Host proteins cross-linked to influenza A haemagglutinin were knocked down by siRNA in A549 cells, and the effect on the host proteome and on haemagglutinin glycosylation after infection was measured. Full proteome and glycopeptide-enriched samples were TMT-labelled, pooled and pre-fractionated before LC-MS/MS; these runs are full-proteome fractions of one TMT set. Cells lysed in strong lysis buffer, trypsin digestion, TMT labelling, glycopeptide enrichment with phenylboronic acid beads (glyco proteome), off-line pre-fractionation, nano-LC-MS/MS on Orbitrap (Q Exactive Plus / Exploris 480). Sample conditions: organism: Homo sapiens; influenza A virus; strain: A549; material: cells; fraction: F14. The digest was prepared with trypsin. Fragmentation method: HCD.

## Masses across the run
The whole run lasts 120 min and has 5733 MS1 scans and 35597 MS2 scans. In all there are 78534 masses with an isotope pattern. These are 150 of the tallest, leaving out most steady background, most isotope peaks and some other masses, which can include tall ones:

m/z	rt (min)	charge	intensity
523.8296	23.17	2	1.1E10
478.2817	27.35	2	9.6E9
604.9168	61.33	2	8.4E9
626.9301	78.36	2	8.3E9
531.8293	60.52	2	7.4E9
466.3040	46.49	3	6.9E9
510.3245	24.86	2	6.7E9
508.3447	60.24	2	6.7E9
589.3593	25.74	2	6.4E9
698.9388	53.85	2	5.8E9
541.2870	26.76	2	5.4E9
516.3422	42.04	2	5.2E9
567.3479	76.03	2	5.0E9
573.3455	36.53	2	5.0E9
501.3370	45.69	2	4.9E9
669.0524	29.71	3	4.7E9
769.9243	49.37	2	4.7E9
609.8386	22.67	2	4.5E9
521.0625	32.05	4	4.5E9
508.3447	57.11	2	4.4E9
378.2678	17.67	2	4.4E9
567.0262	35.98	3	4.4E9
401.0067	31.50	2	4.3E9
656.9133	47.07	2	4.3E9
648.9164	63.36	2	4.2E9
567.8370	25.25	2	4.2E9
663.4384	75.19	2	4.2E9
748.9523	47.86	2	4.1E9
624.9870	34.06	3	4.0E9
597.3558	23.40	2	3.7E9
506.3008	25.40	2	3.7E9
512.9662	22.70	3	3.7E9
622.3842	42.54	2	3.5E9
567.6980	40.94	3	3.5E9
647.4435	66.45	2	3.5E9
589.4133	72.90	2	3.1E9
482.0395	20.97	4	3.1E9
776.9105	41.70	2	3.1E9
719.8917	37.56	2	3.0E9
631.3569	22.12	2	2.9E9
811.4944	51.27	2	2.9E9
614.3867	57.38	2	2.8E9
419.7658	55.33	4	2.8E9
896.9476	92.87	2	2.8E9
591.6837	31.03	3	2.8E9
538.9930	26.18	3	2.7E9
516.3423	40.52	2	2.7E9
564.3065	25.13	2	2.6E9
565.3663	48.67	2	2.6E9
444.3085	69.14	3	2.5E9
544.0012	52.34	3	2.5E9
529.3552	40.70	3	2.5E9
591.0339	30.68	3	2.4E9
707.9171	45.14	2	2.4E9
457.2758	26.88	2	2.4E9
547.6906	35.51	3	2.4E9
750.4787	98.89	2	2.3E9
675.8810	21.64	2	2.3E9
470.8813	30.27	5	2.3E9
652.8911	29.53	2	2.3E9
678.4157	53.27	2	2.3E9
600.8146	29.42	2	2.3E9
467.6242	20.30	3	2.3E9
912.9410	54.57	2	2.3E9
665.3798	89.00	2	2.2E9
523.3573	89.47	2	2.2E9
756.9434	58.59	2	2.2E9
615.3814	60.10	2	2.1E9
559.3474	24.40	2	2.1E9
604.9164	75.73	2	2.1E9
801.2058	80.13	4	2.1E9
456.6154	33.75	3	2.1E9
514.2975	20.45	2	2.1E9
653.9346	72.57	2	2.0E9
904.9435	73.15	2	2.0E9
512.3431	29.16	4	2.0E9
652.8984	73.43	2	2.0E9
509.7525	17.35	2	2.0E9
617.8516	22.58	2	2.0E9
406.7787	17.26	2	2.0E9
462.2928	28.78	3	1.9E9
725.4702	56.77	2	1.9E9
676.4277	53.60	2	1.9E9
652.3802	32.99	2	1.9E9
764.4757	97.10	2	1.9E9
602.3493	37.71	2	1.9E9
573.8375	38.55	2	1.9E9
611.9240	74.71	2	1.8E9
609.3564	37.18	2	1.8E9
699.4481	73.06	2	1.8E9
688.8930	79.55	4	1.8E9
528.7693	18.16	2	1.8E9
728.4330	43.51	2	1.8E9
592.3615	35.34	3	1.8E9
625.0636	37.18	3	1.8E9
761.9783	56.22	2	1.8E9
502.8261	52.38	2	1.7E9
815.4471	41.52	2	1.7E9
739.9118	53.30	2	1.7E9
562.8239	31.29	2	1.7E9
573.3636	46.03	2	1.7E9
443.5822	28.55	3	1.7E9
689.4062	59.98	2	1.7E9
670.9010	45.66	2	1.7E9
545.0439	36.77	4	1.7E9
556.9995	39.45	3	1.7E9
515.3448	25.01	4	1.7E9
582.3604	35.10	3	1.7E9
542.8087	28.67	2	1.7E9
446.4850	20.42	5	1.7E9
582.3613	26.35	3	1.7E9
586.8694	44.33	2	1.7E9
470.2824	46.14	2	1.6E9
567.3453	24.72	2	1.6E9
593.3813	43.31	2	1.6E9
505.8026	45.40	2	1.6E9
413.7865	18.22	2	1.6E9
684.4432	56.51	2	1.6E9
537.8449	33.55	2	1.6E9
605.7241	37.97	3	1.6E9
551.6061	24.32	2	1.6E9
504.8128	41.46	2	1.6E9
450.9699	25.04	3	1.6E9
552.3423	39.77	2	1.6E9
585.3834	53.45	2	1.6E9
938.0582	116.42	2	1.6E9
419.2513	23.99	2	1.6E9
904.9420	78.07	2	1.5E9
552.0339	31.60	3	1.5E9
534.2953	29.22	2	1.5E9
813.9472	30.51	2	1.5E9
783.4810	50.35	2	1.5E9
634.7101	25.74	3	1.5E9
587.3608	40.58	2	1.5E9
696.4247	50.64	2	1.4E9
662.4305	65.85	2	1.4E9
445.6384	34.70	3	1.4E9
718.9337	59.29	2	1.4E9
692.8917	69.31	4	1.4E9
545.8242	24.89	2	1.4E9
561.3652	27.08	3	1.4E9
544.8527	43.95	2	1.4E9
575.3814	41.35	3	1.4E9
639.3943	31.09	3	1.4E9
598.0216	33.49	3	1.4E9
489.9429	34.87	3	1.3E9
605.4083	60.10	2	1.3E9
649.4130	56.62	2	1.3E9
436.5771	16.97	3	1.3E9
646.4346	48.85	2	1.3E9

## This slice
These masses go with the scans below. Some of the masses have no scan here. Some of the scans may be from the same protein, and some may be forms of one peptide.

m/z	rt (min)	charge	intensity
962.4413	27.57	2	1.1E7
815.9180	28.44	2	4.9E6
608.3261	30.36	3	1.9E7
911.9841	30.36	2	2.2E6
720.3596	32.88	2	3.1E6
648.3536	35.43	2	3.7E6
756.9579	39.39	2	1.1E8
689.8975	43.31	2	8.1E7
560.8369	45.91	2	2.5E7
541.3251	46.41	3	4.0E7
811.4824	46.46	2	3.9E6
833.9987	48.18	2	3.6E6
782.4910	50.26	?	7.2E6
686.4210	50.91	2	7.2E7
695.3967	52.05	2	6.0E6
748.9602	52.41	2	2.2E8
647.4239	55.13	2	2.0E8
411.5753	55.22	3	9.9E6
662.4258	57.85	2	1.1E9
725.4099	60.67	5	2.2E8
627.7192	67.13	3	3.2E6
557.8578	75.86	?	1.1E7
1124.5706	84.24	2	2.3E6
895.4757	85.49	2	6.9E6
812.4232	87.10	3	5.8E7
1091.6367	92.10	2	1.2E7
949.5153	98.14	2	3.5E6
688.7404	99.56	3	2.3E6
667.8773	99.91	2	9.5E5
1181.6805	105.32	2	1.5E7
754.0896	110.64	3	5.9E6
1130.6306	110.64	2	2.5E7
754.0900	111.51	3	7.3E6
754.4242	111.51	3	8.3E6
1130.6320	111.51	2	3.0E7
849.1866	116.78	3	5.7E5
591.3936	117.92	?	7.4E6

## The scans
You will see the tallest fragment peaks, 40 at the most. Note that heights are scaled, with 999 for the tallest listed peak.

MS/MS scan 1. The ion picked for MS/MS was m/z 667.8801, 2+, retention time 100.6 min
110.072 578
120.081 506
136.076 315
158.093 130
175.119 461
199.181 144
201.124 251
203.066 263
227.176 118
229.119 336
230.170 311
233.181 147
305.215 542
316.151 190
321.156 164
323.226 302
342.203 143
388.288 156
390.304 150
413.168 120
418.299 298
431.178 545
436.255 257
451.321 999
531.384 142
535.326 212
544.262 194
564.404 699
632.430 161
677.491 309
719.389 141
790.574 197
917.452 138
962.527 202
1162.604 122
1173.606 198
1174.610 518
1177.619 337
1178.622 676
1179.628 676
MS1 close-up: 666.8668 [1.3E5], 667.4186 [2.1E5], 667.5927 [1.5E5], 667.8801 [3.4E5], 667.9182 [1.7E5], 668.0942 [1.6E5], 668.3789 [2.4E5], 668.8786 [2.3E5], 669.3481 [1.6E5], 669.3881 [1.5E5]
Candidates:
1. [TMTpro]-LLTMSFYR (prob. 95%)
From: Phospholipase D2 (PLD2, O14939)
Fragment assignments:
175.119: y1
917.452: y7
418.299: b1
531.384: b2
632.430: b3
158.093: y1-NH3
321.156: y2-NH3
390.304: a1
120.081: F immonium
136.076: Y immonium
305.215: cleaved tag

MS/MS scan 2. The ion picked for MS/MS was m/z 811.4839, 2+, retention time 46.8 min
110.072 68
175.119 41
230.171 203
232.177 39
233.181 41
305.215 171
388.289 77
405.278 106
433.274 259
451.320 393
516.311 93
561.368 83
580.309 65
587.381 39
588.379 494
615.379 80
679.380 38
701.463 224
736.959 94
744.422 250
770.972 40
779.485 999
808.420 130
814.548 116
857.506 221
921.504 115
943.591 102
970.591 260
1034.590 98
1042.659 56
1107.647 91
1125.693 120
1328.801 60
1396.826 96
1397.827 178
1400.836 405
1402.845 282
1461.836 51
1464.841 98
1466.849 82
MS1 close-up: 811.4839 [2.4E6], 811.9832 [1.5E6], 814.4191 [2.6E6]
Candidates:
1. [TMTpro]-QM[Oxidation]VEILHK[TMTpro] (prob. 99%)
From: Glutaredoxin-3 (GLRX3, O76003)
Fragment assignments:
451.320: y1
588.379: y2
701.463: y3
814.548: y4
943.591: y5
1042.659: y6
433.274: b1
580.309: b2
679.380: b3
808.420: b4
921.504: b5
1034.590: b6
1125.693: y7-CH4SO
516.311: b2-CH4SO
615.379: b3-CH4SO
744.422: b4-CH4SO
857.506: b5-CH4SO
970.591: b6-CH4SO
1107.647: b7-CH4SO
405.278: a1
779.485: p-CH4SO++
110.072: H immonium
305.215: cleaved tag

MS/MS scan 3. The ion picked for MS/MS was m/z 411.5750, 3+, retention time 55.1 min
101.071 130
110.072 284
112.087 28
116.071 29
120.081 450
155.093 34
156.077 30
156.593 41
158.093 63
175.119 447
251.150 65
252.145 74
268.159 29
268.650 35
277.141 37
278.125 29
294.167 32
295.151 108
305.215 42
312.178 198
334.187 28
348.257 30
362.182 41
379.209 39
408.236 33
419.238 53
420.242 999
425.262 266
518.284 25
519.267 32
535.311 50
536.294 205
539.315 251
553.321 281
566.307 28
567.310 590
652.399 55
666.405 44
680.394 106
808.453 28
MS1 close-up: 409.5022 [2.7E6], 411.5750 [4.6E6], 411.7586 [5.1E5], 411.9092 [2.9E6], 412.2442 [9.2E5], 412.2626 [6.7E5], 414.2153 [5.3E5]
Candidates:
1. [TMTpro]-DFLQLHR (prob. 99%)
From: Phospholipase D2 (PLD2, O14939)
Fragment assignments:
175.119: y1
312.178: y2
156.593: y2++
425.262: y3
553.321: y4
666.405: y5
420.242: b1
567.310: b2
680.394: b3
808.453: b4
158.093: y1-NH3
294.167: y2-H2O
295.151: y2-NH3
408.236: y3-NH3
535.311: y4-H2O
536.294: y4-NH3
268.650: y4-NH3++
539.315: a2
652.399: a3
251.150: internal LH
379.209: internal QLH
101.071: Q immonium
110.072: H immonium
112.087: R-NH3 immonium
120.081: F immonium
305.215: cleaved tag

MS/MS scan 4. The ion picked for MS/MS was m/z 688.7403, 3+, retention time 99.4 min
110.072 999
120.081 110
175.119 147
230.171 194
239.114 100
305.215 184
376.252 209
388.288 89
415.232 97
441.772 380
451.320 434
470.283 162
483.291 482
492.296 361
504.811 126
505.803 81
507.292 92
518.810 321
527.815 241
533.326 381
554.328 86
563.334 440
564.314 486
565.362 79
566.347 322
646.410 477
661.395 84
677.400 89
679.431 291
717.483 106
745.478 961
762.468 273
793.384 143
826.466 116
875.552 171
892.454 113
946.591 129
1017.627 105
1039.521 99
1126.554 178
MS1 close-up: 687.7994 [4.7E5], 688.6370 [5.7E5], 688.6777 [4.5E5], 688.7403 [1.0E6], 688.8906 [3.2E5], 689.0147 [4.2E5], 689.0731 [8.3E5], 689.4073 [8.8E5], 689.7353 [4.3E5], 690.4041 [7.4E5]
Candidates:
1. [TMTpro]-LDLVHTAALM[Oxidation]LDK[TMTpro] (prob. 99%)
From: U5 small nuclear ribonucleoprotein 200 kDa helicase (SNRNP200, O75643)
Fragment assignments:
451.320: y1
566.347: y2
679.431: y3
826.466: y4
470.283: y5++
505.803: y6++
533.326: b2
646.410: b3
745.478: b4
441.772: b5++
492.296: b6++
527.815: b7++
563.334: b8++
762.468: y4-CH4SO
875.552: y5-CH4SO
946.591: y6-CH4SO
1017.627: y7-CH4SO
483.291: b6-H2O++
518.810: b7-H2O++
554.328: b8-H2O++
717.483: a4
239.114: internal HT
110.072: H immonium
305.215: cleaved tag

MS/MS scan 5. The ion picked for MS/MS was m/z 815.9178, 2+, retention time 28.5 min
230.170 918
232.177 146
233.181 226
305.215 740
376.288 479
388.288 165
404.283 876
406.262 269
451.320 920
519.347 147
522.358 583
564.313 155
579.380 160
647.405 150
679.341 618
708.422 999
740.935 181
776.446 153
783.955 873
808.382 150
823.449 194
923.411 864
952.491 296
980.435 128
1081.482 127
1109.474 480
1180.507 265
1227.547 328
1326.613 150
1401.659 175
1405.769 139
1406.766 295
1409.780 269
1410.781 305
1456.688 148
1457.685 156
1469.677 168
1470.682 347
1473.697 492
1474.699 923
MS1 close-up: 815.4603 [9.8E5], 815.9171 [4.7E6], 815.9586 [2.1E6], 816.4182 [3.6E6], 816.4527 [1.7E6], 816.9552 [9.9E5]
Candidates:
1. [TMTpro]-VC[Carbamidomethyl]DEDGEAK[TMTpro] (prob. 99%)
From: Microtubule-actin cross-linking factor 1, isoforms 6/7 (MACF1, O94854)
Fragment assignments:
451.320: y1
522.358: y2
708.422: y4
823.449: y5
952.491: y6
1227.547: y8
404.283: b1
564.313: b2
679.341: b3
808.382: b4
923.411: b5
980.435: b6
1109.474: b7
1180.507: b8
376.288: a1
1081.482: a7
305.215: cleaved tag

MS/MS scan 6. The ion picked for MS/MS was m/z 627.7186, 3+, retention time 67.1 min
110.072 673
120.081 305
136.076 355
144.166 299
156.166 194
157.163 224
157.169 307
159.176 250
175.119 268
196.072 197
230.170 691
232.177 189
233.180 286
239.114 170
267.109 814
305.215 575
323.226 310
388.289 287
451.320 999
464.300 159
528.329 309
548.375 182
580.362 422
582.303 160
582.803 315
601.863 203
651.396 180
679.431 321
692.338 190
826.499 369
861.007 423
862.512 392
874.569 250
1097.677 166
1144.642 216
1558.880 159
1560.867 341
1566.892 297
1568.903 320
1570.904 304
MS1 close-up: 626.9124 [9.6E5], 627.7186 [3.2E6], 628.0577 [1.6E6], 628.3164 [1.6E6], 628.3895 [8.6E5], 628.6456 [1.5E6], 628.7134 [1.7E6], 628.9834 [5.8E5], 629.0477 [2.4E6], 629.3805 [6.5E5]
Candidates:
1. [TMTpro]-K[TMTpro]W[Trp->Kynurenin]QFVEK[TMTpro] (prob. 90%)
From: Ribonuclease H2 subunit A (RNASEH2A, O75792)
Fragment assignments:
451.320: y1
580.362: y2
679.431: y3
826.499: y4
1144.642: y6
464.300: b2++
528.329: b3++
601.863: b4++
651.396: b5++
120.081: F immonium
305.215: cleaved tag

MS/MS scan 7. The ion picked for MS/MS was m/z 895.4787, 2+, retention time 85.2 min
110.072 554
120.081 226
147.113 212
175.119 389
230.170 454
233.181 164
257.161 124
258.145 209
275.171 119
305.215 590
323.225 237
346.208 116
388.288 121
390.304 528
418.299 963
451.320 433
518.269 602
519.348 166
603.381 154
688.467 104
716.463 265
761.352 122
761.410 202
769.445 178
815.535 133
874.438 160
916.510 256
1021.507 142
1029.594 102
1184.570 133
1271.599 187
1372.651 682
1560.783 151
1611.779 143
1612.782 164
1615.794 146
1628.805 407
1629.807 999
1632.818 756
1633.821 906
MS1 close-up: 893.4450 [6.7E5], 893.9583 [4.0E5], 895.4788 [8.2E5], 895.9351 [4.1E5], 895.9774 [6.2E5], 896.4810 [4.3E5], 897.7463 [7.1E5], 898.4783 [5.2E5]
Candidates:
1. [TMTpro]-ITSYFLNEGSQAR (prob. 99%)
From: Ribonuclease H2 subunit A (RNASEH2A, O75792)
Fragment assignments:
175.119: y1
518.269: y5
761.352: y7
874.438: y8
1021.507: y9
1184.570: y10
1271.599: y11
1372.651: y12
418.299: b1
519.348: b2
769.445: b4
916.510: b5
1029.594: b6
390.304: a1
120.081: F immonium
305.215: cleaved tag

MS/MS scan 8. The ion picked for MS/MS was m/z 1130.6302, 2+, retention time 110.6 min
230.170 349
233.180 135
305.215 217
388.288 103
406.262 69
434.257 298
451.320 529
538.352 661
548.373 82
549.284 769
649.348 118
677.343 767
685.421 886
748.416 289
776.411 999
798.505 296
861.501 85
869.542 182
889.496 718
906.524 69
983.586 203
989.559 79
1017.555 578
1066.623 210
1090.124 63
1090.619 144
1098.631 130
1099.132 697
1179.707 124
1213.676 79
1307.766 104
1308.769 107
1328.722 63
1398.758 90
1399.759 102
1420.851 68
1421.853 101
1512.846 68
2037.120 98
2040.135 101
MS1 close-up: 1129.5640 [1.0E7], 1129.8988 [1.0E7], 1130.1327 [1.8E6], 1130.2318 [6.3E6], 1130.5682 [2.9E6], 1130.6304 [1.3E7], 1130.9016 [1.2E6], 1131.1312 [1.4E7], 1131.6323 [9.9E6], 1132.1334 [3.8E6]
Candidates:
1. [TMTpro]-EDQVIQLM[Oxidation]NAIFSK[TMTpro] (prob. 99%)
From: Dolichyl-diphosphooligosaccharide--protein glycosyltransferase subunit 2 (RPN2, P04844)
Fragment assignments:
451.320: y1
538.352: y2
685.421: y3
798.505: y4
869.542: y5
983.586: y6
434.257: b1
549.284: b2
677.343: b3
776.411: b4
889.496: b5
1017.555: b6
1066.623: y7-CH4SO
1179.707: y8-CH4SO
1307.766: y9-CH4SO
1420.851: y10-CH4SO
1213.676: b8-CH4SO
1398.758: b10-CH4SO
406.262: a1
649.348: a3
748.416: a4
861.501: a5
989.559: a6
1098.631: p-CH4SO++
305.215: cleaved tag
1308.769: y9-CH4SO iso1
1399.759: b10-CH4SO iso1
1421.853: y10-CH4SO iso1

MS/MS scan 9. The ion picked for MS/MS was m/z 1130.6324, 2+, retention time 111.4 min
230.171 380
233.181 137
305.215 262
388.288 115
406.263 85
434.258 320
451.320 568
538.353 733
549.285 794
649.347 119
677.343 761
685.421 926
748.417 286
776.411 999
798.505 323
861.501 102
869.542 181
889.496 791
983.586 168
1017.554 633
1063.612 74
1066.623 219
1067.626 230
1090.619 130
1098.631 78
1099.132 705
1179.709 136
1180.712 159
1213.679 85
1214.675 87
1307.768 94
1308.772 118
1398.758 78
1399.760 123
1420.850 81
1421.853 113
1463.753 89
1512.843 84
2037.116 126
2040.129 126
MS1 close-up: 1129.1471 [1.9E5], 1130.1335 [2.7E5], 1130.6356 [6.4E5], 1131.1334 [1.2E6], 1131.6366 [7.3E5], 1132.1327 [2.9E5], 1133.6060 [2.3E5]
The same precursor as scan 8. Recurring here: scan 8's b5, b6, y1, y2, y3, y4, y5 and y6.
Candidates:
1. [TMTpro]-EDQVIQLM[Oxidation]NAIFSK[TMTpro] (prob. 99%)
From: Dolichyl-diphosphooligosaccharide--protein glycosyltransferase subunit 2 (RPN2, P04844)
Fragment assignments:
451.320: y1
538.353: y2
685.421: y3
798.505: y4
869.542: y5
983.586: y6
434.258: b1
549.285: b2
677.343: b3
776.411: b4
889.496: b5
1017.554: b6
1066.623: y7-CH4SO
1179.709: y8-CH4SO
1307.768: y9-CH4SO
1420.850: y10-CH4SO
1213.679: b8-CH4SO
1398.758: b10-CH4SO
406.263: a1
649.347: a3
748.417: a4
861.501: a5
1098.631: p-CH4SO++
305.215: cleaved tag
1067.626: y7-CH4SO iso1
1180.712: y8-CH4SO iso1
1214.675: b8-CH4SO iso1
1308.772: y9-CH4SO iso1
1399.760: b10-CH4SO iso1
1421.853: y10-CH4SO iso1

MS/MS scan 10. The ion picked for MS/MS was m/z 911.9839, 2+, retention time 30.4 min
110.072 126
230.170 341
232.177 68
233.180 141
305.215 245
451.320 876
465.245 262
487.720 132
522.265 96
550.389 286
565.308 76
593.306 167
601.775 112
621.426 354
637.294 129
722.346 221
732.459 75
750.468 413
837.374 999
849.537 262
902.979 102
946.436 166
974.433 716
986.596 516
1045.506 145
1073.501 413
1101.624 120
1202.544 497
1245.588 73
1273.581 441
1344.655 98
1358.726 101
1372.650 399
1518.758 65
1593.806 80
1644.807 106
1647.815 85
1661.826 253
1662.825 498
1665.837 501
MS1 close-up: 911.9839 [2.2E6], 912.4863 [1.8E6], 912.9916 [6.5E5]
Candidates:
1. [TMTpro]-C[Carbamidomethyl]GAEDHVEAVK[TMTpro] (prob. 99%)
From: Alanyl-tRNA editing protein Aarsd1 (AARSD1, Q9BTE6)
Fragment assignments:
451.320: y1
550.389: y2
621.426: y3
750.468: y4
849.537: y5
986.596: y6
1101.624: y7
1358.726: y10
465.245: b1
522.265: b2
593.306: b3
722.346: b4
837.374: b5
974.433: b6
487.720: b6++
1073.501: b7
1202.544: b8
601.775: b8++
1273.581: b9
637.294: b9++
1372.650: b10
732.459: y4-H2O
565.308: a3
946.436: a6
1045.506: a7
1245.588: a9
1344.655: a10
902.979: p-H2O++
110.072: H immonium
305.215: cleaved tag

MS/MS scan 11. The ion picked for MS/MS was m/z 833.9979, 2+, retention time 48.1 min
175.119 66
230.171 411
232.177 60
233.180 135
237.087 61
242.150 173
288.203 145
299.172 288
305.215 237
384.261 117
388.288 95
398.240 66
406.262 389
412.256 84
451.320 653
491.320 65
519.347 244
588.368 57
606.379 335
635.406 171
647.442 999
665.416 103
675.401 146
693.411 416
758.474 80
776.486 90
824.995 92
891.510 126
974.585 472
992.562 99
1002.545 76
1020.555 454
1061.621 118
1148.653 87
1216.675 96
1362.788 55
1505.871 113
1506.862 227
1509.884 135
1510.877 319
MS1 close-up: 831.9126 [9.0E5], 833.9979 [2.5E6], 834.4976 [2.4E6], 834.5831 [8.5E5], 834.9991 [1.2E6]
Candidates:
1. [TMTpro]-TLSSPTEPVK[TMTpro] (prob. 99%)
From: Proteasome subunit beta type-10 (PSMB10, P40306)
Fragment assignments:
451.320: y1
647.442: y3
776.486: y4
974.585: y6
1061.621: y7
1148.653: y8
406.262: b1
519.347: b2
606.379: b3
693.411: b4
891.510: b6
1020.555: b7
1216.675: b9
758.474: y4-H2O
588.368: b3-H2O
675.401: b4-H2O
1002.545: b7-H2O
665.416: a4
992.562: a7
824.995: p-H2O++
305.215: cleaved tag

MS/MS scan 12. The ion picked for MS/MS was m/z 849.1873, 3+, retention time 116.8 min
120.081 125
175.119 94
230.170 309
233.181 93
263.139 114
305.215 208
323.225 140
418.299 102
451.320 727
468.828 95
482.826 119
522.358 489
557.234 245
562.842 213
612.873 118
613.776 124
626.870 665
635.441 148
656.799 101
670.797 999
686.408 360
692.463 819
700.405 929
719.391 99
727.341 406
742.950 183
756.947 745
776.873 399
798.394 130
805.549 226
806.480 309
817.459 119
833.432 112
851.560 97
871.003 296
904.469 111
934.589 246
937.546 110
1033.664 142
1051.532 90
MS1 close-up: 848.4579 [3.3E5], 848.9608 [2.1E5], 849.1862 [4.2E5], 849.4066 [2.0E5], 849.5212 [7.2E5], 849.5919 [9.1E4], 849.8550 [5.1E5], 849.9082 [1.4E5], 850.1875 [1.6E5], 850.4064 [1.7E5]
Candidates:
1. [TMTpro]-K[TMTpro]NIC[Carbamidomethyl]QFLVEIGLAK[TMTpro] (prob. 99%)
From: Eukaryotic translation initiation factor 1 (EIF1, P41567)
Fragment assignments:
451.320: y1
522.358: y2
635.441: y3
692.463: y4
805.549: y5
934.589: y6
1033.664: y7
851.560: b2
482.826: b3++
562.842: b4++
626.870: b5++
700.405: b6++
756.947: b7++
806.480: b8++
871.003: b9++
120.081: F immonium
305.215: cleaved tag

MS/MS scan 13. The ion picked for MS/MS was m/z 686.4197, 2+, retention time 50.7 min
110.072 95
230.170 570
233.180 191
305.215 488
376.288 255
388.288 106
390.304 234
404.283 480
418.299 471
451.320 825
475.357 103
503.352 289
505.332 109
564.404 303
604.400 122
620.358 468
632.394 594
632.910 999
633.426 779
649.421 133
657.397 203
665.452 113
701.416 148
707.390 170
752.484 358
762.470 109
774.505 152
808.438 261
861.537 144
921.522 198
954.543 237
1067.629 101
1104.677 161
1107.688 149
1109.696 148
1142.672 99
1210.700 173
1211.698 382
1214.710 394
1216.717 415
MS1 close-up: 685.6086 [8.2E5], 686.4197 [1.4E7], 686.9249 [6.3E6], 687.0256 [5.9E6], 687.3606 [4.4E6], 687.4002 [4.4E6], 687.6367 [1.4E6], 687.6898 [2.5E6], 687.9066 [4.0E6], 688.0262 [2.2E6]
Candidates:
1. [TMTpro]-LSDSTLK[TMTpro] (prob. 90%)
2. [TMTpro]-ISDSTLK[TMTpro] (prob. 10%)
The sequence fits with Ile and with Leu.
From: U5 small nuclear ribonucleoprotein 200 kDa helicase (SNRNP200, O75643) (or a close relative)
Fragment assignments, assuming the first:
451.320: y1
564.404: y2
665.452: y3
752.484: y4
954.543: y6
418.299: b1
505.332: b2
620.358: b3
707.390: b4
808.438: b5
921.522: b6
390.304: a1
305.215: cleaved tag

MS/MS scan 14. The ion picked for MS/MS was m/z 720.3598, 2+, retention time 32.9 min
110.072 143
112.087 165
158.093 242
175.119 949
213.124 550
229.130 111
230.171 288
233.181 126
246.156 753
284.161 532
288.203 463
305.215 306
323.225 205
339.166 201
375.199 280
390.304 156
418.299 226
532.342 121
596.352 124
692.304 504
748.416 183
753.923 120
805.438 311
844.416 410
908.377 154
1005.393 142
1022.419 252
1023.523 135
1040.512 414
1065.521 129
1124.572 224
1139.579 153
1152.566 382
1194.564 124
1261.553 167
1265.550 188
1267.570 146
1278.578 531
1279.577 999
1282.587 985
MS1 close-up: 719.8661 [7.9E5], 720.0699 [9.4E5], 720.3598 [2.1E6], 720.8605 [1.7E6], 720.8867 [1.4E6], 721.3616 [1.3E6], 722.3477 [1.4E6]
Candidates:
1. [TMTpro]-LNSEGMEEAR (prob. 99%)
From: Bisphosphoglycerate mutase (BPGM, P07738)
Fragment assignments:
175.119: y1
246.156: y2
375.199: y3
692.304: y6
908.377: y8
1022.419: y9
418.299: b1
532.342: b2
748.416: b4
805.438: b5
1065.521: b7
1194.564: b8
158.093: y1-NH3
229.130: y2-NH3
1005.393: y9-NH3
390.304: a1
112.087: R-NH3 immonium
305.215: cleaved tag

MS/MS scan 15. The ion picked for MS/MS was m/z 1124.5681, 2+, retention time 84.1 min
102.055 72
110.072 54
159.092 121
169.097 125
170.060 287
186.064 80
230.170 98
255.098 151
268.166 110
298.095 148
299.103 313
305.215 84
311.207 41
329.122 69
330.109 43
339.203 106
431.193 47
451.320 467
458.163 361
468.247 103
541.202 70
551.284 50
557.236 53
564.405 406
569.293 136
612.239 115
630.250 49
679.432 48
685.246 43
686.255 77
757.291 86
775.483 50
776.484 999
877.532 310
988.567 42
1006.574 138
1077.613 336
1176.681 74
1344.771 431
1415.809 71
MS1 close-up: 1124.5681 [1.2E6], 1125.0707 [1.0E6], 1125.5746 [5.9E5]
Candidates: unassigned

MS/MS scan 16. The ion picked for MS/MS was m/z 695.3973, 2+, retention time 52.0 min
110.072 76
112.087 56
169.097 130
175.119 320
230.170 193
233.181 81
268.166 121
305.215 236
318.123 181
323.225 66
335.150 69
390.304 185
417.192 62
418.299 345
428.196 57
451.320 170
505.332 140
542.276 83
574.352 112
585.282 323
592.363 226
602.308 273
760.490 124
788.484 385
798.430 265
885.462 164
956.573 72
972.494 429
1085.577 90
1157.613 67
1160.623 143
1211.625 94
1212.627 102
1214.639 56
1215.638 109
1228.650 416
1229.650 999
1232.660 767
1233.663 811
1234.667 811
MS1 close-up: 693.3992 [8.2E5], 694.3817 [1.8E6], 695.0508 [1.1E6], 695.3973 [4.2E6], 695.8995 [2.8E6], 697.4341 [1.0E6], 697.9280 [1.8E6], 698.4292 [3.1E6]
Candidates:
1. [TMTpro]-LSSPVPAVC[Carbamidomethyl]R (prob. 99%)
From: Ribonuclease H2 subunit A (RNASEH2A, O75792)
Fragment assignments:
175.119: y1
335.150: y2
602.308: y5
798.430: y7
885.462: y8
972.494: y9
418.299: b1
505.332: b2
592.363: b3
788.484: b5
956.573: b7
318.123: y2-NH3
417.192: y3-NH3
585.282: y5-NH3
574.352: b3-H2O
390.304: a1
760.490: a5
268.166: internal VPA
428.196: internal PAVC[Carbamidomethyl]
112.087: R-NH3 immonium
305.215: cleaved tag

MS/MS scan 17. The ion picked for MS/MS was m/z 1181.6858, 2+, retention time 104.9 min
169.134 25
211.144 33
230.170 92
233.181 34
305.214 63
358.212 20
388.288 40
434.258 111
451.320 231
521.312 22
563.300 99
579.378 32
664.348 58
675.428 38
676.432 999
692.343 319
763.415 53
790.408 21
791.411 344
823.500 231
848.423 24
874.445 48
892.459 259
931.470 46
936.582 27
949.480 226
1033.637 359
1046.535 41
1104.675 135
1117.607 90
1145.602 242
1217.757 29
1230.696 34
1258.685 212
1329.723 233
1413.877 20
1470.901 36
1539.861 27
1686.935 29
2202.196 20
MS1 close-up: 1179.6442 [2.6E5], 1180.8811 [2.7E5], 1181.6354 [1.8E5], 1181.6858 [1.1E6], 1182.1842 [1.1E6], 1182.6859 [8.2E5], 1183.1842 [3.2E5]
Candidates:
1. [TMTpro]-EEEVTGPVIAPLFPQK[TMTpro] (prob. 99%)
From: U5 small nuclear ribonucleoprotein 200 kDa helicase (SNRNP200, O75643)
Fragment assignments:
451.320: y1
579.378: y2
676.432: y3
823.500: y4
936.582: y5
1033.637: y6
1104.675: y7
1217.757: y8
1413.877: y10
1470.901: y11
434.258: b1
563.300: b2
692.343: b3
791.411: b4
892.459: b5
949.480: b6
1046.535: b7
1145.602: b8
1258.685: b9
1329.723: b10
1539.861: b12
1686.935: b13
874.445: b5-H2O
931.470: b6-H2O
664.348: a3
763.415: a4
1117.607: a8
1230.696: a9
211.144: internal PL
358.212: internal PLF
305.214: cleaved tag

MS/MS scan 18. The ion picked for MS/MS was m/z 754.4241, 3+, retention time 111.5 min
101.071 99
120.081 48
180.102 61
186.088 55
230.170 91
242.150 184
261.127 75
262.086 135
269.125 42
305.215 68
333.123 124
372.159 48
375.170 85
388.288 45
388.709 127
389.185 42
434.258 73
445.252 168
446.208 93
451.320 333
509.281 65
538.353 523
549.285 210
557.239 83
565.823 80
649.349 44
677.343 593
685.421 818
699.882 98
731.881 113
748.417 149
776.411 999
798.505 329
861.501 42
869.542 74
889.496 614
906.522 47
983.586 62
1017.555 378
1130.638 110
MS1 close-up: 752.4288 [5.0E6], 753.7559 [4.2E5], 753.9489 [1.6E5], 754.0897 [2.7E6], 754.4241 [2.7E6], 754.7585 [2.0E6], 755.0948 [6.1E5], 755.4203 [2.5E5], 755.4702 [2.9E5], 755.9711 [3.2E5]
Candidates:
1. [TMTpro]-EDQVIQLM[Oxidation]NAIFSK[TMTpro] as its M+1 isotope (prob. 99%)
From: Dolichyl-diphosphooligosaccharide--protein glycosyltransferase subunit 2 (RPN2, P04844)
Fragment assignments:
451.320: y1
538.353: y2
685.421: y3
798.505: y4
869.542: y5
983.586: y6
434.258: b1
549.285: b2
677.343: b3
776.411: b4
889.496: b5
1017.555: b6
1130.638: b7
649.349: a3
861.501: a5
748.417: p-NH3+++
186.088: internal NA
242.150: internal IQ
261.127: internal LM[Oxidation]
262.086: internal M[Oxidation]N
333.123: internal M[Oxidation]NA
375.170: internal LM[Oxidation]N
389.185: internal QLM[Oxidation]
446.208: internal LM[Oxidation]NA
101.071: Q immonium
120.081: F immonium
305.215: cleaved tag

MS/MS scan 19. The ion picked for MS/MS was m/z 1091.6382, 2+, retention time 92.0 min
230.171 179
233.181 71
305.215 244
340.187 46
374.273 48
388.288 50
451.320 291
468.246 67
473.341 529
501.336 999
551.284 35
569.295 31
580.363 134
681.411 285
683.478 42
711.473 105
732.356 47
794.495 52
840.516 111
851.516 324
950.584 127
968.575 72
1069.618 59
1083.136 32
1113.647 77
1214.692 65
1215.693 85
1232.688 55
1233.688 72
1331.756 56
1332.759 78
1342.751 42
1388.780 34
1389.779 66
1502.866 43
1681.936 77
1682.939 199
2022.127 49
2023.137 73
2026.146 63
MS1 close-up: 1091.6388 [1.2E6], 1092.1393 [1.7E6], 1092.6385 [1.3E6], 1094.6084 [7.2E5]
Candidates:
1. [TMTpro]-PVPLEQTYVGITEK[TMTpro] (prob. 99%)
From: U5 small nuclear ribonucleoprotein 200 kDa helicase (SNRNP200, O75643)
Fragment assignments:
451.320: y1
580.363: y2
681.411: y3
794.495: y4
851.516: y5
950.584: y6
1113.647: y7
1214.692: y8
1342.751: y9
1681.936: y12
501.336: b2
711.473: b4
840.516: b5
968.575: b6
1069.618: b7
1232.688: b8
1331.756: b9
1388.780: b10
374.273: a1
473.341: a2
683.478: a4
340.187: internal PLE
468.246: internal PLEQ
569.295: internal PLEQT
732.356: internal PLEQTY
305.215: cleaved tag
1215.693: y8 iso1
1233.688: b8 iso1
1332.759: b9 iso1

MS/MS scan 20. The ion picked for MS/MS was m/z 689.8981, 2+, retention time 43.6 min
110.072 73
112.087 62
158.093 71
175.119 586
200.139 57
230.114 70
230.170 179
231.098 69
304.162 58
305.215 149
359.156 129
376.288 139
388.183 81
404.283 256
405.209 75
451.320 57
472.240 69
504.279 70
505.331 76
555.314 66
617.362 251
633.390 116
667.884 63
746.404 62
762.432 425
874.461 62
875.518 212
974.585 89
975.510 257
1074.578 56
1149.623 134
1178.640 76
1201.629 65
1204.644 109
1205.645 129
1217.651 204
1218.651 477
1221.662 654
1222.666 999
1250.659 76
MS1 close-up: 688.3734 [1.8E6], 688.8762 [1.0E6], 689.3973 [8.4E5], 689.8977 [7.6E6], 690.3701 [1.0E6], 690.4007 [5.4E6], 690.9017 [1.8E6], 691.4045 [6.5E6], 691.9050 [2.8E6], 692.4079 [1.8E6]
Candidates:
1. [TMTpro]-VTQEIVTER (prob. 99%)
From: Desmoglein-2 (DSG2, Q14126)
Fragment assignments:
175.119: y1
304.162: y2
405.209: y3
504.279: y4
617.362: y5
746.404: y6
874.461: y7
975.510: y8
404.283: b1
505.331: b2
633.390: b3
762.432: b4
875.518: b5
974.585: b6
158.093: y1-NH3
388.183: y3-NH3
376.288: a1
230.114: internal TQ
231.098: internal TE
359.156: internal TQE
472.240: internal TQEI
112.087: R-NH3 immonium
305.215: cleaved tag

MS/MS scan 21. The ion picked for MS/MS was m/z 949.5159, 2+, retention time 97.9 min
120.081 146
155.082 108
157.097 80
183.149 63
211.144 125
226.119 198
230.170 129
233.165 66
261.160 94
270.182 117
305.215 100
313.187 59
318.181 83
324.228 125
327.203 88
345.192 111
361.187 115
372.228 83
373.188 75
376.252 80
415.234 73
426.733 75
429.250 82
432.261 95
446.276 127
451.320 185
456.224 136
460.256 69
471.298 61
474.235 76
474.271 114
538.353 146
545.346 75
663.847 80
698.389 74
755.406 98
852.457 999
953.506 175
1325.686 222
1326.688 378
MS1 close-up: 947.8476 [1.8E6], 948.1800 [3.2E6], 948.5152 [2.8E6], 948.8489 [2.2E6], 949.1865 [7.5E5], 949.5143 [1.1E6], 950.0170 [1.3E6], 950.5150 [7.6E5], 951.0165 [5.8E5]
Candidates:
1. GVLFGVPGAFTPGC[Carbamidomethyl]SK[TMTpro] (prob. 98%)
From: Peroxiredoxin-5, mitochondrial (PRDX5, P30044)
Fragment assignments:
451.320: y1
538.353: y2
698.389: y3
755.406: y4
852.457: y5
953.506: y6
1325.686: y10
157.097: b2
270.182: b3
474.271: b5
446.276: a5
155.082: internal PG
226.119: internal PGA
233.165: internal LF-CO
261.160: internal LF
318.181: internal LFG
373.188: internal PGAF
474.235: internal PGAFT
120.081: F immonium
305.215: cleaved tag

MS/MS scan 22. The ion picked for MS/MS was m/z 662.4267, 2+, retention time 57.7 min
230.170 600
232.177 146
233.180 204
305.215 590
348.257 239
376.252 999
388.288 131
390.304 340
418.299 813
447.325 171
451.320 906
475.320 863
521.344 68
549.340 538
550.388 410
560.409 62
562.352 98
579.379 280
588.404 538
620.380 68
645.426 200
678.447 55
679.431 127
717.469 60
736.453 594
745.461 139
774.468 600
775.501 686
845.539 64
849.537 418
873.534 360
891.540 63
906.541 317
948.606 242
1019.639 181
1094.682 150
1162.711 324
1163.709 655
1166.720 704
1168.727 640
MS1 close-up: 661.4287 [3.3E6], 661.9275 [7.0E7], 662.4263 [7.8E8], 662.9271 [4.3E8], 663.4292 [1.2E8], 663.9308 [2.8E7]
Candidates:
1. [TMTpro]-AVLGEVK[TMTpro] (prob. 99%)
From: Elongation factor 1-gamma (EEF1G, P26641)
Fragment assignments:
451.320: y1
550.388: y2
679.431: y3
736.453: y4
849.537: y5
948.606: y6
376.252: b1
475.320: b2
588.404: b3
645.426: b4
774.468: b5
873.534: b6
348.257: a1
447.325: a2
560.409: a3
845.539: a6
305.215: cleaved tag

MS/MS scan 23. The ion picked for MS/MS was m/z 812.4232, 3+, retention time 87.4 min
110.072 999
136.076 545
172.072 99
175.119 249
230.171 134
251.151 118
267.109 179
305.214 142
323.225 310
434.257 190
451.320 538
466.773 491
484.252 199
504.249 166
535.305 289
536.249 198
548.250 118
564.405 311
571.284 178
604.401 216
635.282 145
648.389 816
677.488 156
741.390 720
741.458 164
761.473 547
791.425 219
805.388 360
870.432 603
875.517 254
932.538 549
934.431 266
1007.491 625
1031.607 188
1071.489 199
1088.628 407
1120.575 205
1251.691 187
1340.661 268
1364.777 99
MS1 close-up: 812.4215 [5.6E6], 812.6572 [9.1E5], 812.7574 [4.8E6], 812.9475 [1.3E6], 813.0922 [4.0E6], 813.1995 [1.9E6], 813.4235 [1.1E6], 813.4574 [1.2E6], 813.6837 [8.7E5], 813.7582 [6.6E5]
Candidates:
1. [TMTpro]-ETLLNGVGYLHEGLSPM[Oxidation]ER (prob. 99%)
From: U5 small nuclear ribonucleoprotein 200 kDa helicase (SNRNP200, O75643)
Fragment assignments:
175.119: y1
548.250: y4
635.282: y5
805.388: y7
934.431: y8
1071.489: y9
536.249: y9++
434.257: b1
535.305: b2
648.389: b3
761.473: b4
875.517: b5
932.538: b6
1031.607: b7
1088.628: b8
1251.691: b9
1364.777: b10
484.252: y4-CH4SO
571.284: y5-CH4SO
741.390: y7-CH4SO
870.432: y8-CH4SO
1007.491: y9-CH4SO
504.249: y9-CH4SO++
1120.575: y10-CH4SO
1340.661: y12-CH4SO
172.072: internal NG
251.151: internal LH
267.109: internal HE
110.072: H immonium
136.076: Y immonium
305.214: cleaved tag

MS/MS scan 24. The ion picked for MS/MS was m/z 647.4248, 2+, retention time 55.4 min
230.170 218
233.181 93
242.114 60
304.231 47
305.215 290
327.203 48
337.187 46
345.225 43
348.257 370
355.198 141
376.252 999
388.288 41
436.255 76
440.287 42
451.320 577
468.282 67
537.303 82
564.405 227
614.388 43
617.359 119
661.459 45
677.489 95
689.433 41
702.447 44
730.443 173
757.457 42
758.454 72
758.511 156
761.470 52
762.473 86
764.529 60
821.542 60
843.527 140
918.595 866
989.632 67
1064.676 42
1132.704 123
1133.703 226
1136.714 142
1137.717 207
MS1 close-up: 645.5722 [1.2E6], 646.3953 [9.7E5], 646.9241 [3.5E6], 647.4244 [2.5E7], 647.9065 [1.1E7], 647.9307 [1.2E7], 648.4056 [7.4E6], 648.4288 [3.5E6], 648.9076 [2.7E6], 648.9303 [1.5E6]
Candidates:
1. [TMTpro]-APGSLIK[TMTpro] (prob. 99%)
From: Polypeptide N-acetylgalactosaminyltransferase 2 (GALNT2, Q10471)
Fragment assignments:
451.320: y1
564.405: y2
677.489: y3
821.542: y5
918.595: y6
376.252: b1
617.359: b4
730.443: b5
843.527: b6
348.257: a1
702.447: a5
242.114: internal PGS
355.198: internal PGSL
468.282: internal PGSLI
305.215: cleaved tag

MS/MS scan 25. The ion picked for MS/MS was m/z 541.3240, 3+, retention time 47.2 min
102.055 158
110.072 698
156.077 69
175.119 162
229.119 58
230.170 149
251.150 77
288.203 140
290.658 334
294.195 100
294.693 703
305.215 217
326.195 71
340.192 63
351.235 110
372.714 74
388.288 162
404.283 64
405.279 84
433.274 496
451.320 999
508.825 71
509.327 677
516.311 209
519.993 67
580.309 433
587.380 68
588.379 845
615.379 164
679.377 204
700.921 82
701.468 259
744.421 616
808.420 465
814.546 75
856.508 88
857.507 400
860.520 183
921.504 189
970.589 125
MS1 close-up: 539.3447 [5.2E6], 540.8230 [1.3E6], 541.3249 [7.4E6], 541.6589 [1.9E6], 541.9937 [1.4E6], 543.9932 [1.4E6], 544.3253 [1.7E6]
The same neutral mass as scan 2, in a different charge state and at about the same time. The peaks in common include that scan's b2, b3, b4, b5, y1, y2, y3 and y4.
Candidates:
1. [TMTpro]-QM[Oxidation]VEILHK[TMTpro] (prob. 99%)
From: Glutaredoxin-3 (GLRX3, O76003)
Fragment assignments:
451.320: y1
588.379: y2
294.693: y2++
701.468: y3
351.235: y3++
814.546: y4
433.274: b1
580.309: b2
679.377: b3
808.420: b4
921.504: b5
516.311: b2-CH4SO
615.379: b3-CH4SO
744.421: b4-CH4SO
857.507: b5-CH4SO
970.589: b6-CH4SO
405.279: a1
519.993: p-CH4SO+++
229.119: internal VE
251.150: internal LH
102.055: E immonium
110.072: H immonium
305.215: cleaved tag

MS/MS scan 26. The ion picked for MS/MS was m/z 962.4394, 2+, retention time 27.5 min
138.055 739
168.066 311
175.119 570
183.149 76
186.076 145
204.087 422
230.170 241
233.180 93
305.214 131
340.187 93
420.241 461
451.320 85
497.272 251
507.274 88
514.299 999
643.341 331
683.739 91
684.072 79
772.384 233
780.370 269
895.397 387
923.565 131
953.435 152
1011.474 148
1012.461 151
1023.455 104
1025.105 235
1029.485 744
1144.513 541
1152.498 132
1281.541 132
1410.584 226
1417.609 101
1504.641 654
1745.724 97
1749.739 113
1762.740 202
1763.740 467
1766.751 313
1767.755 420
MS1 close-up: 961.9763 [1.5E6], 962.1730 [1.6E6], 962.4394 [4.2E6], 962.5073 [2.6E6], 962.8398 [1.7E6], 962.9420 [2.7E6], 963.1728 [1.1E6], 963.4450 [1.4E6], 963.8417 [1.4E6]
Candidates:
1. [TMTpro]-DSGTDDQEEEPLER (prob. 99%)
From: Ribonuclease H2 subunit C (RNASEH2C, Q8TDP1)
Fragment assignments:
175.119: y1
514.299: y4
643.341: y5
772.384: y6
1029.485: y8
1144.513: y9
1417.609: y12
1504.641: y13
420.241: b1
507.274: b2
780.370: b5
895.397: b6
1023.455: b7
1152.498: b8
1281.541: b9
1410.584: b10
497.272: y4-NH3
1011.474: y8-H2O
1012.461: y8-NH3
953.435: p-H2O++
340.187: internal EPL
305.214: cleaved tag

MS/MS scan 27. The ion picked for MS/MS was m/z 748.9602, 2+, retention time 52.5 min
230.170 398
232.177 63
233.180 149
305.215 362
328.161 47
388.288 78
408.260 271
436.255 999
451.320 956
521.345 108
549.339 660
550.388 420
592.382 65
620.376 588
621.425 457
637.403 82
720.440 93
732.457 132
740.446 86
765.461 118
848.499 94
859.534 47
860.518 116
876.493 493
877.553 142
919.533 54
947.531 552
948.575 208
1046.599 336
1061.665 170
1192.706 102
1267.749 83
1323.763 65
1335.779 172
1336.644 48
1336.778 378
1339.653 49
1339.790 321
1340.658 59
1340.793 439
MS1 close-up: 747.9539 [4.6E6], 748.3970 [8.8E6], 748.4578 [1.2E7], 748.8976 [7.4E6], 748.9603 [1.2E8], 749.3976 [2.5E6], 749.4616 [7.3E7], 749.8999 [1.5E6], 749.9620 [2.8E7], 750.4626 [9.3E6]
Candidates:
1. [TMTpro]-MLAQQAVK[TMTpro] (prob. 99%)
From: Dolichyl-diphosphooligosaccharide--protein glycosyltransferase subunit 2 (RPN2, P04844)
Fragment assignments:
451.320: y1
550.388: y2
621.425: y3
948.575: y6
1061.665: y7
436.255: b1
549.339: b2
620.376: b3
876.493: b5
947.531: b6
1046.599: b7
732.457: y4-NH3
860.518: y5-NH3
408.260: a1
521.345: a2
592.382: a3
848.499: a5
919.533: a6
740.446: p-NH3++
328.161: internal AQQ
305.215: cleaved tag

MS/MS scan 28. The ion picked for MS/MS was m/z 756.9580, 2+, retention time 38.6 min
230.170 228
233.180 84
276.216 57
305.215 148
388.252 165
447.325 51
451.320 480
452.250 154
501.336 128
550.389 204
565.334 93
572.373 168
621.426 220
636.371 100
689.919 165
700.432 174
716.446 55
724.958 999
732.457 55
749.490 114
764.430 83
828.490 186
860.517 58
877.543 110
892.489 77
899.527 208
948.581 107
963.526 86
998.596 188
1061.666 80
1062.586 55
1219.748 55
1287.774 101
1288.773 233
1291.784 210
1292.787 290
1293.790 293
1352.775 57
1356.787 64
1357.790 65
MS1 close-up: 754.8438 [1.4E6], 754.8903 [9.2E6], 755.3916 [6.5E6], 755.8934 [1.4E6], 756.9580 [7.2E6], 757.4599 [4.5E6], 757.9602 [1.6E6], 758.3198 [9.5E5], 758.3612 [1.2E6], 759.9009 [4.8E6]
Relative to scan 27, the neutral mass is about 16.00 Da heavier. Shared peaks include scan 27's y1, y2, y3, y6 and y7. Moved by the same mass: scan 27's b1 to 452.250, b2 to 565.334, b3 to 636.371, b5 to 892.489, b6 to 963.526.
Candidates:
1. [TMTpro]-M[Oxidation]LAQQAVK[TMTpro] (prob. 99%)
From: Dolichyl-diphosphooligosaccharide--protein glycosyltransferase subunit 2 (RPN2, P04844)
Fragment assignments:
451.320: y1
550.389: y2
621.426: y3
749.490: y4
877.543: y5
948.581: y6
1061.666: y7
452.250: b1
565.334: b2
636.371: b3
764.430: b4
892.489: b5
963.526: b6
1062.586: b7
732.457: y4-NH3
860.517: y5-NH3
501.336: b2-CH4SO
572.373: b3-CH4SO
700.432: b4-CH4SO
828.490: b5-CH4SO
899.527: b6-CH4SO
998.596: b7-CH4SO
724.958: p-CH4SO++
305.215: cleaved tag

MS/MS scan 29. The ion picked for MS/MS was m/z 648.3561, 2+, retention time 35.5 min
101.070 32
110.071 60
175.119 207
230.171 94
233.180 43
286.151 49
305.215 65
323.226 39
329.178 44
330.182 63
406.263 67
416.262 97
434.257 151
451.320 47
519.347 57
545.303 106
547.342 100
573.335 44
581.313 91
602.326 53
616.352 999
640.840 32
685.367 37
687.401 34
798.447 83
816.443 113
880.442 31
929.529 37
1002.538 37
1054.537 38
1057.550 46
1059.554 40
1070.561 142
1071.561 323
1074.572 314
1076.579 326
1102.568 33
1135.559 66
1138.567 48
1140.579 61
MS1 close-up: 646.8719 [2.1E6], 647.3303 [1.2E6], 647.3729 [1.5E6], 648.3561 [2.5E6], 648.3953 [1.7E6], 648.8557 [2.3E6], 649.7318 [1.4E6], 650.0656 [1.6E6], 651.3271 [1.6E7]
Candidates:
1. [TMTpro]-ELM[Oxidation]GELQR (prob. 90%)
From: E3 ubiquitin-protein ligase TRIM32 (TRIM32, Q13049)
Fragment assignments:
175.119: y1
416.262: y3
545.303: y4
602.326: y5
434.257: b1
547.342: b2
880.442: b5
286.151: y2-NH3
685.367: y6-CH4SO
798.447: y7-CH4SO
687.401: b4-CH4SO
816.443: b5-CH4SO
929.529: b6-CH4SO
406.263: a1
519.347: a2
616.352: p-CH4SO++
101.070: Q immonium
305.215: cleaved tag

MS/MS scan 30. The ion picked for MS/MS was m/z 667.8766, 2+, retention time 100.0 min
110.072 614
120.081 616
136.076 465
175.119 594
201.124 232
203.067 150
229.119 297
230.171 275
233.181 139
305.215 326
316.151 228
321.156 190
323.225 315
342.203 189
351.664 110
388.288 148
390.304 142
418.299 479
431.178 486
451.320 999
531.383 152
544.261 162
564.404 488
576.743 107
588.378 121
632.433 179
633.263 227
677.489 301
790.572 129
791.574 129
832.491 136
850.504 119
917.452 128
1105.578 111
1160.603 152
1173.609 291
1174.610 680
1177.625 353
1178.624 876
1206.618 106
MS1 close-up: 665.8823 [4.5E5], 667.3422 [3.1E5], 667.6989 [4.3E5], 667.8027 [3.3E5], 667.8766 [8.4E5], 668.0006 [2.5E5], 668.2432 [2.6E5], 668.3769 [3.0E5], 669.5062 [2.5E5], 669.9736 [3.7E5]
The same precursor as scan 1. Recurring here: scan 1's b1, b2, b3, y1 and y7.
Candidates:
1. [TMTpro]-LLTMSFYR (prob. 99%)
From: Phospholipase D2 (PLD2, O14939)
Fragment assignments:
175.119: y1
917.452: y7
418.299: b1
531.383: b2
632.433: b3
850.504: b5
321.156: y2-NH3
832.491: b5-H2O
390.304: a1
120.081: F immonium
136.076: Y immonium
305.215: cleaved tag

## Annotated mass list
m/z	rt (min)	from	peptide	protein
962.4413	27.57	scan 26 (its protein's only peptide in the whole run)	[TMTpro]-DSGTDDQEEEPLER	RNASEH2C (rests on one peptide)
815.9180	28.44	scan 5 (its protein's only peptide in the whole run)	[TMTpro]-VC[Carbamidomethyl]DEDGEAK[TMTpro]	MACF1 (rests on one peptide)
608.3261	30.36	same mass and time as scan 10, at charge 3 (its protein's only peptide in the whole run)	[TMTpro]-C[Carbamidomethyl]GAEDHVEAVK[TMTpro]	AARSD1 (rests on one peptide)
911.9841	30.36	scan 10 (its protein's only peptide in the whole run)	[TMTpro]-C[Carbamidomethyl]GAEDHVEAVK[TMTpro]	AARSD1 (rests on one peptide)
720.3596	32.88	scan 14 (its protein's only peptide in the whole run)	[TMTpro]-LNSEGMEEAR	BPGM (rests on one peptide)
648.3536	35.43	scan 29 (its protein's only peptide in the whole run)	[TMTpro]-ELM[Oxidation]GELQR	TRIM32 (rests on one peptide)
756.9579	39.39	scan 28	[TMTpro]-M[Oxidation]LAQQAVK[TMTpro]	RPN2
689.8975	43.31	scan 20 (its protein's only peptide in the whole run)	[TMTpro]-VTQEIVTER	DSG2 (rests on one peptide)
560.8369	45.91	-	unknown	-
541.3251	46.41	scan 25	[TMTpro]-QM[Oxidation]VEILHK[TMTpro]	GLRX3
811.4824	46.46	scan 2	[TMTpro]-QM[Oxidation]VEILHK[TMTpro]	GLRX3
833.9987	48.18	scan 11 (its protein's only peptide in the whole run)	[TMTpro]-TLSSPTEPVK[TMTpro]	PSMB10 (rests on one peptide)
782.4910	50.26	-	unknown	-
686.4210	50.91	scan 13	[TMTpro]-LSDSTLK[TMTpro]	SNRNP200 (or a close relative)
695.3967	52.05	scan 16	[TMTpro]-LSSPVPAVC[Carbamidomethyl]R	RNASEH2A
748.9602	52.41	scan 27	[TMTpro]-MLAQQAVK[TMTpro]	RPN2
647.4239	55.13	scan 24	[TMTpro]-APGSLIK[TMTpro]	GALNT2
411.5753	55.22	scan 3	[TMTpro]-DFLQLHR	PLD2
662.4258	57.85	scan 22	[TMTpro]-AVLGEVK[TMTpro]	EEF1G
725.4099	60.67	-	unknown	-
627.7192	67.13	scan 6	[TMTpro]-K[TMTpro]W[Trp->Kynurenin]QFVEK[TMTpro]	RNASEH2A
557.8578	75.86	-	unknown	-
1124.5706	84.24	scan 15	unknown	-
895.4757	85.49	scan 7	[TMTpro]-ITSYFLNEGSQAR	RNASEH2A
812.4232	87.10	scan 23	[TMTpro]-ETLLNGVGYLHEGLSPM[Oxidation]ER	SNRNP200
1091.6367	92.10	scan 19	[TMTpro]-PVPLEQTYVGITEK[TMTpro]	SNRNP200
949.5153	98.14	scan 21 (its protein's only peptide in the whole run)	GVLFGVPGAFTPGC[Carbamidomethyl]SK[TMTpro]	PRDX5 (rests on one peptide)
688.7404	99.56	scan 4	[TMTpro]-LDLVHTAALM[Oxidation]LDK[TMTpro]	SNRNP200
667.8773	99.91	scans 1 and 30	[TMTpro]-LLTMSFYR	PLD2
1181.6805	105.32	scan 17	[TMTpro]-EEEVTGPVIAPLFPQK[TMTpro]	SNRNP200
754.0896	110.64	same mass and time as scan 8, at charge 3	[TMTpro]-EDQVIQLM[Oxidation]NAIFSK[TMTpro]	RPN2
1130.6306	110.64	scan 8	[TMTpro]-EDQVIQLM[Oxidation]NAIFSK[TMTpro]	RPN2
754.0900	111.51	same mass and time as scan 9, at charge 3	[TMTpro]-EDQVIQLM[Oxidation]NAIFSK[TMTpro]	RPN2
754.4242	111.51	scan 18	[TMTpro]-EDQVIQLM[Oxidation]NAIFSK[TMTpro] as its M+1 isotope	RPN2
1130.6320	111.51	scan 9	[TMTpro]-EDQVIQLM[Oxidation]NAIFSK[TMTpro]	RPN2
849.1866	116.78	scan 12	[TMTpro]-K[TMTpro]NIC[Carbamidomethyl]QFLVEIGLAK[TMTpro]	EIF1
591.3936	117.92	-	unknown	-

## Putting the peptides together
- Scans 1, 3 and 30: 2 peptides of Phospholipase D2 (PLD2, O14939). These scans cover residues 173-180 and 316-322 of its 933 residues.
- Scans 4, 13, 17, 19 and 23: 5 peptides of U5 small nuclear ribonucleoprotein 200 kDa helicase (SNRNP200, O75643). These scans cover residues 682-695, 954-966, 1604-1629 and 2044-2059 of its 2136 residues. 1 of the peptides could also come from a close relative.
- Scans 6, 7 and 16: 3 peptides of Ribonuclease H2 subunit A (RNASEH2A, O75792). These scans cover residues 16-25, 192-198 and 268-280 of its 299 residues.
- Scans 8, 9, 18, 27 and 28: 2 peptides of Dolichyl-diphosphooligosaccharide--protein glycosyltransferase subunit 2 (RPN2, P04844). These scans cover residues 230-243 and 620-627 of its 631 residues.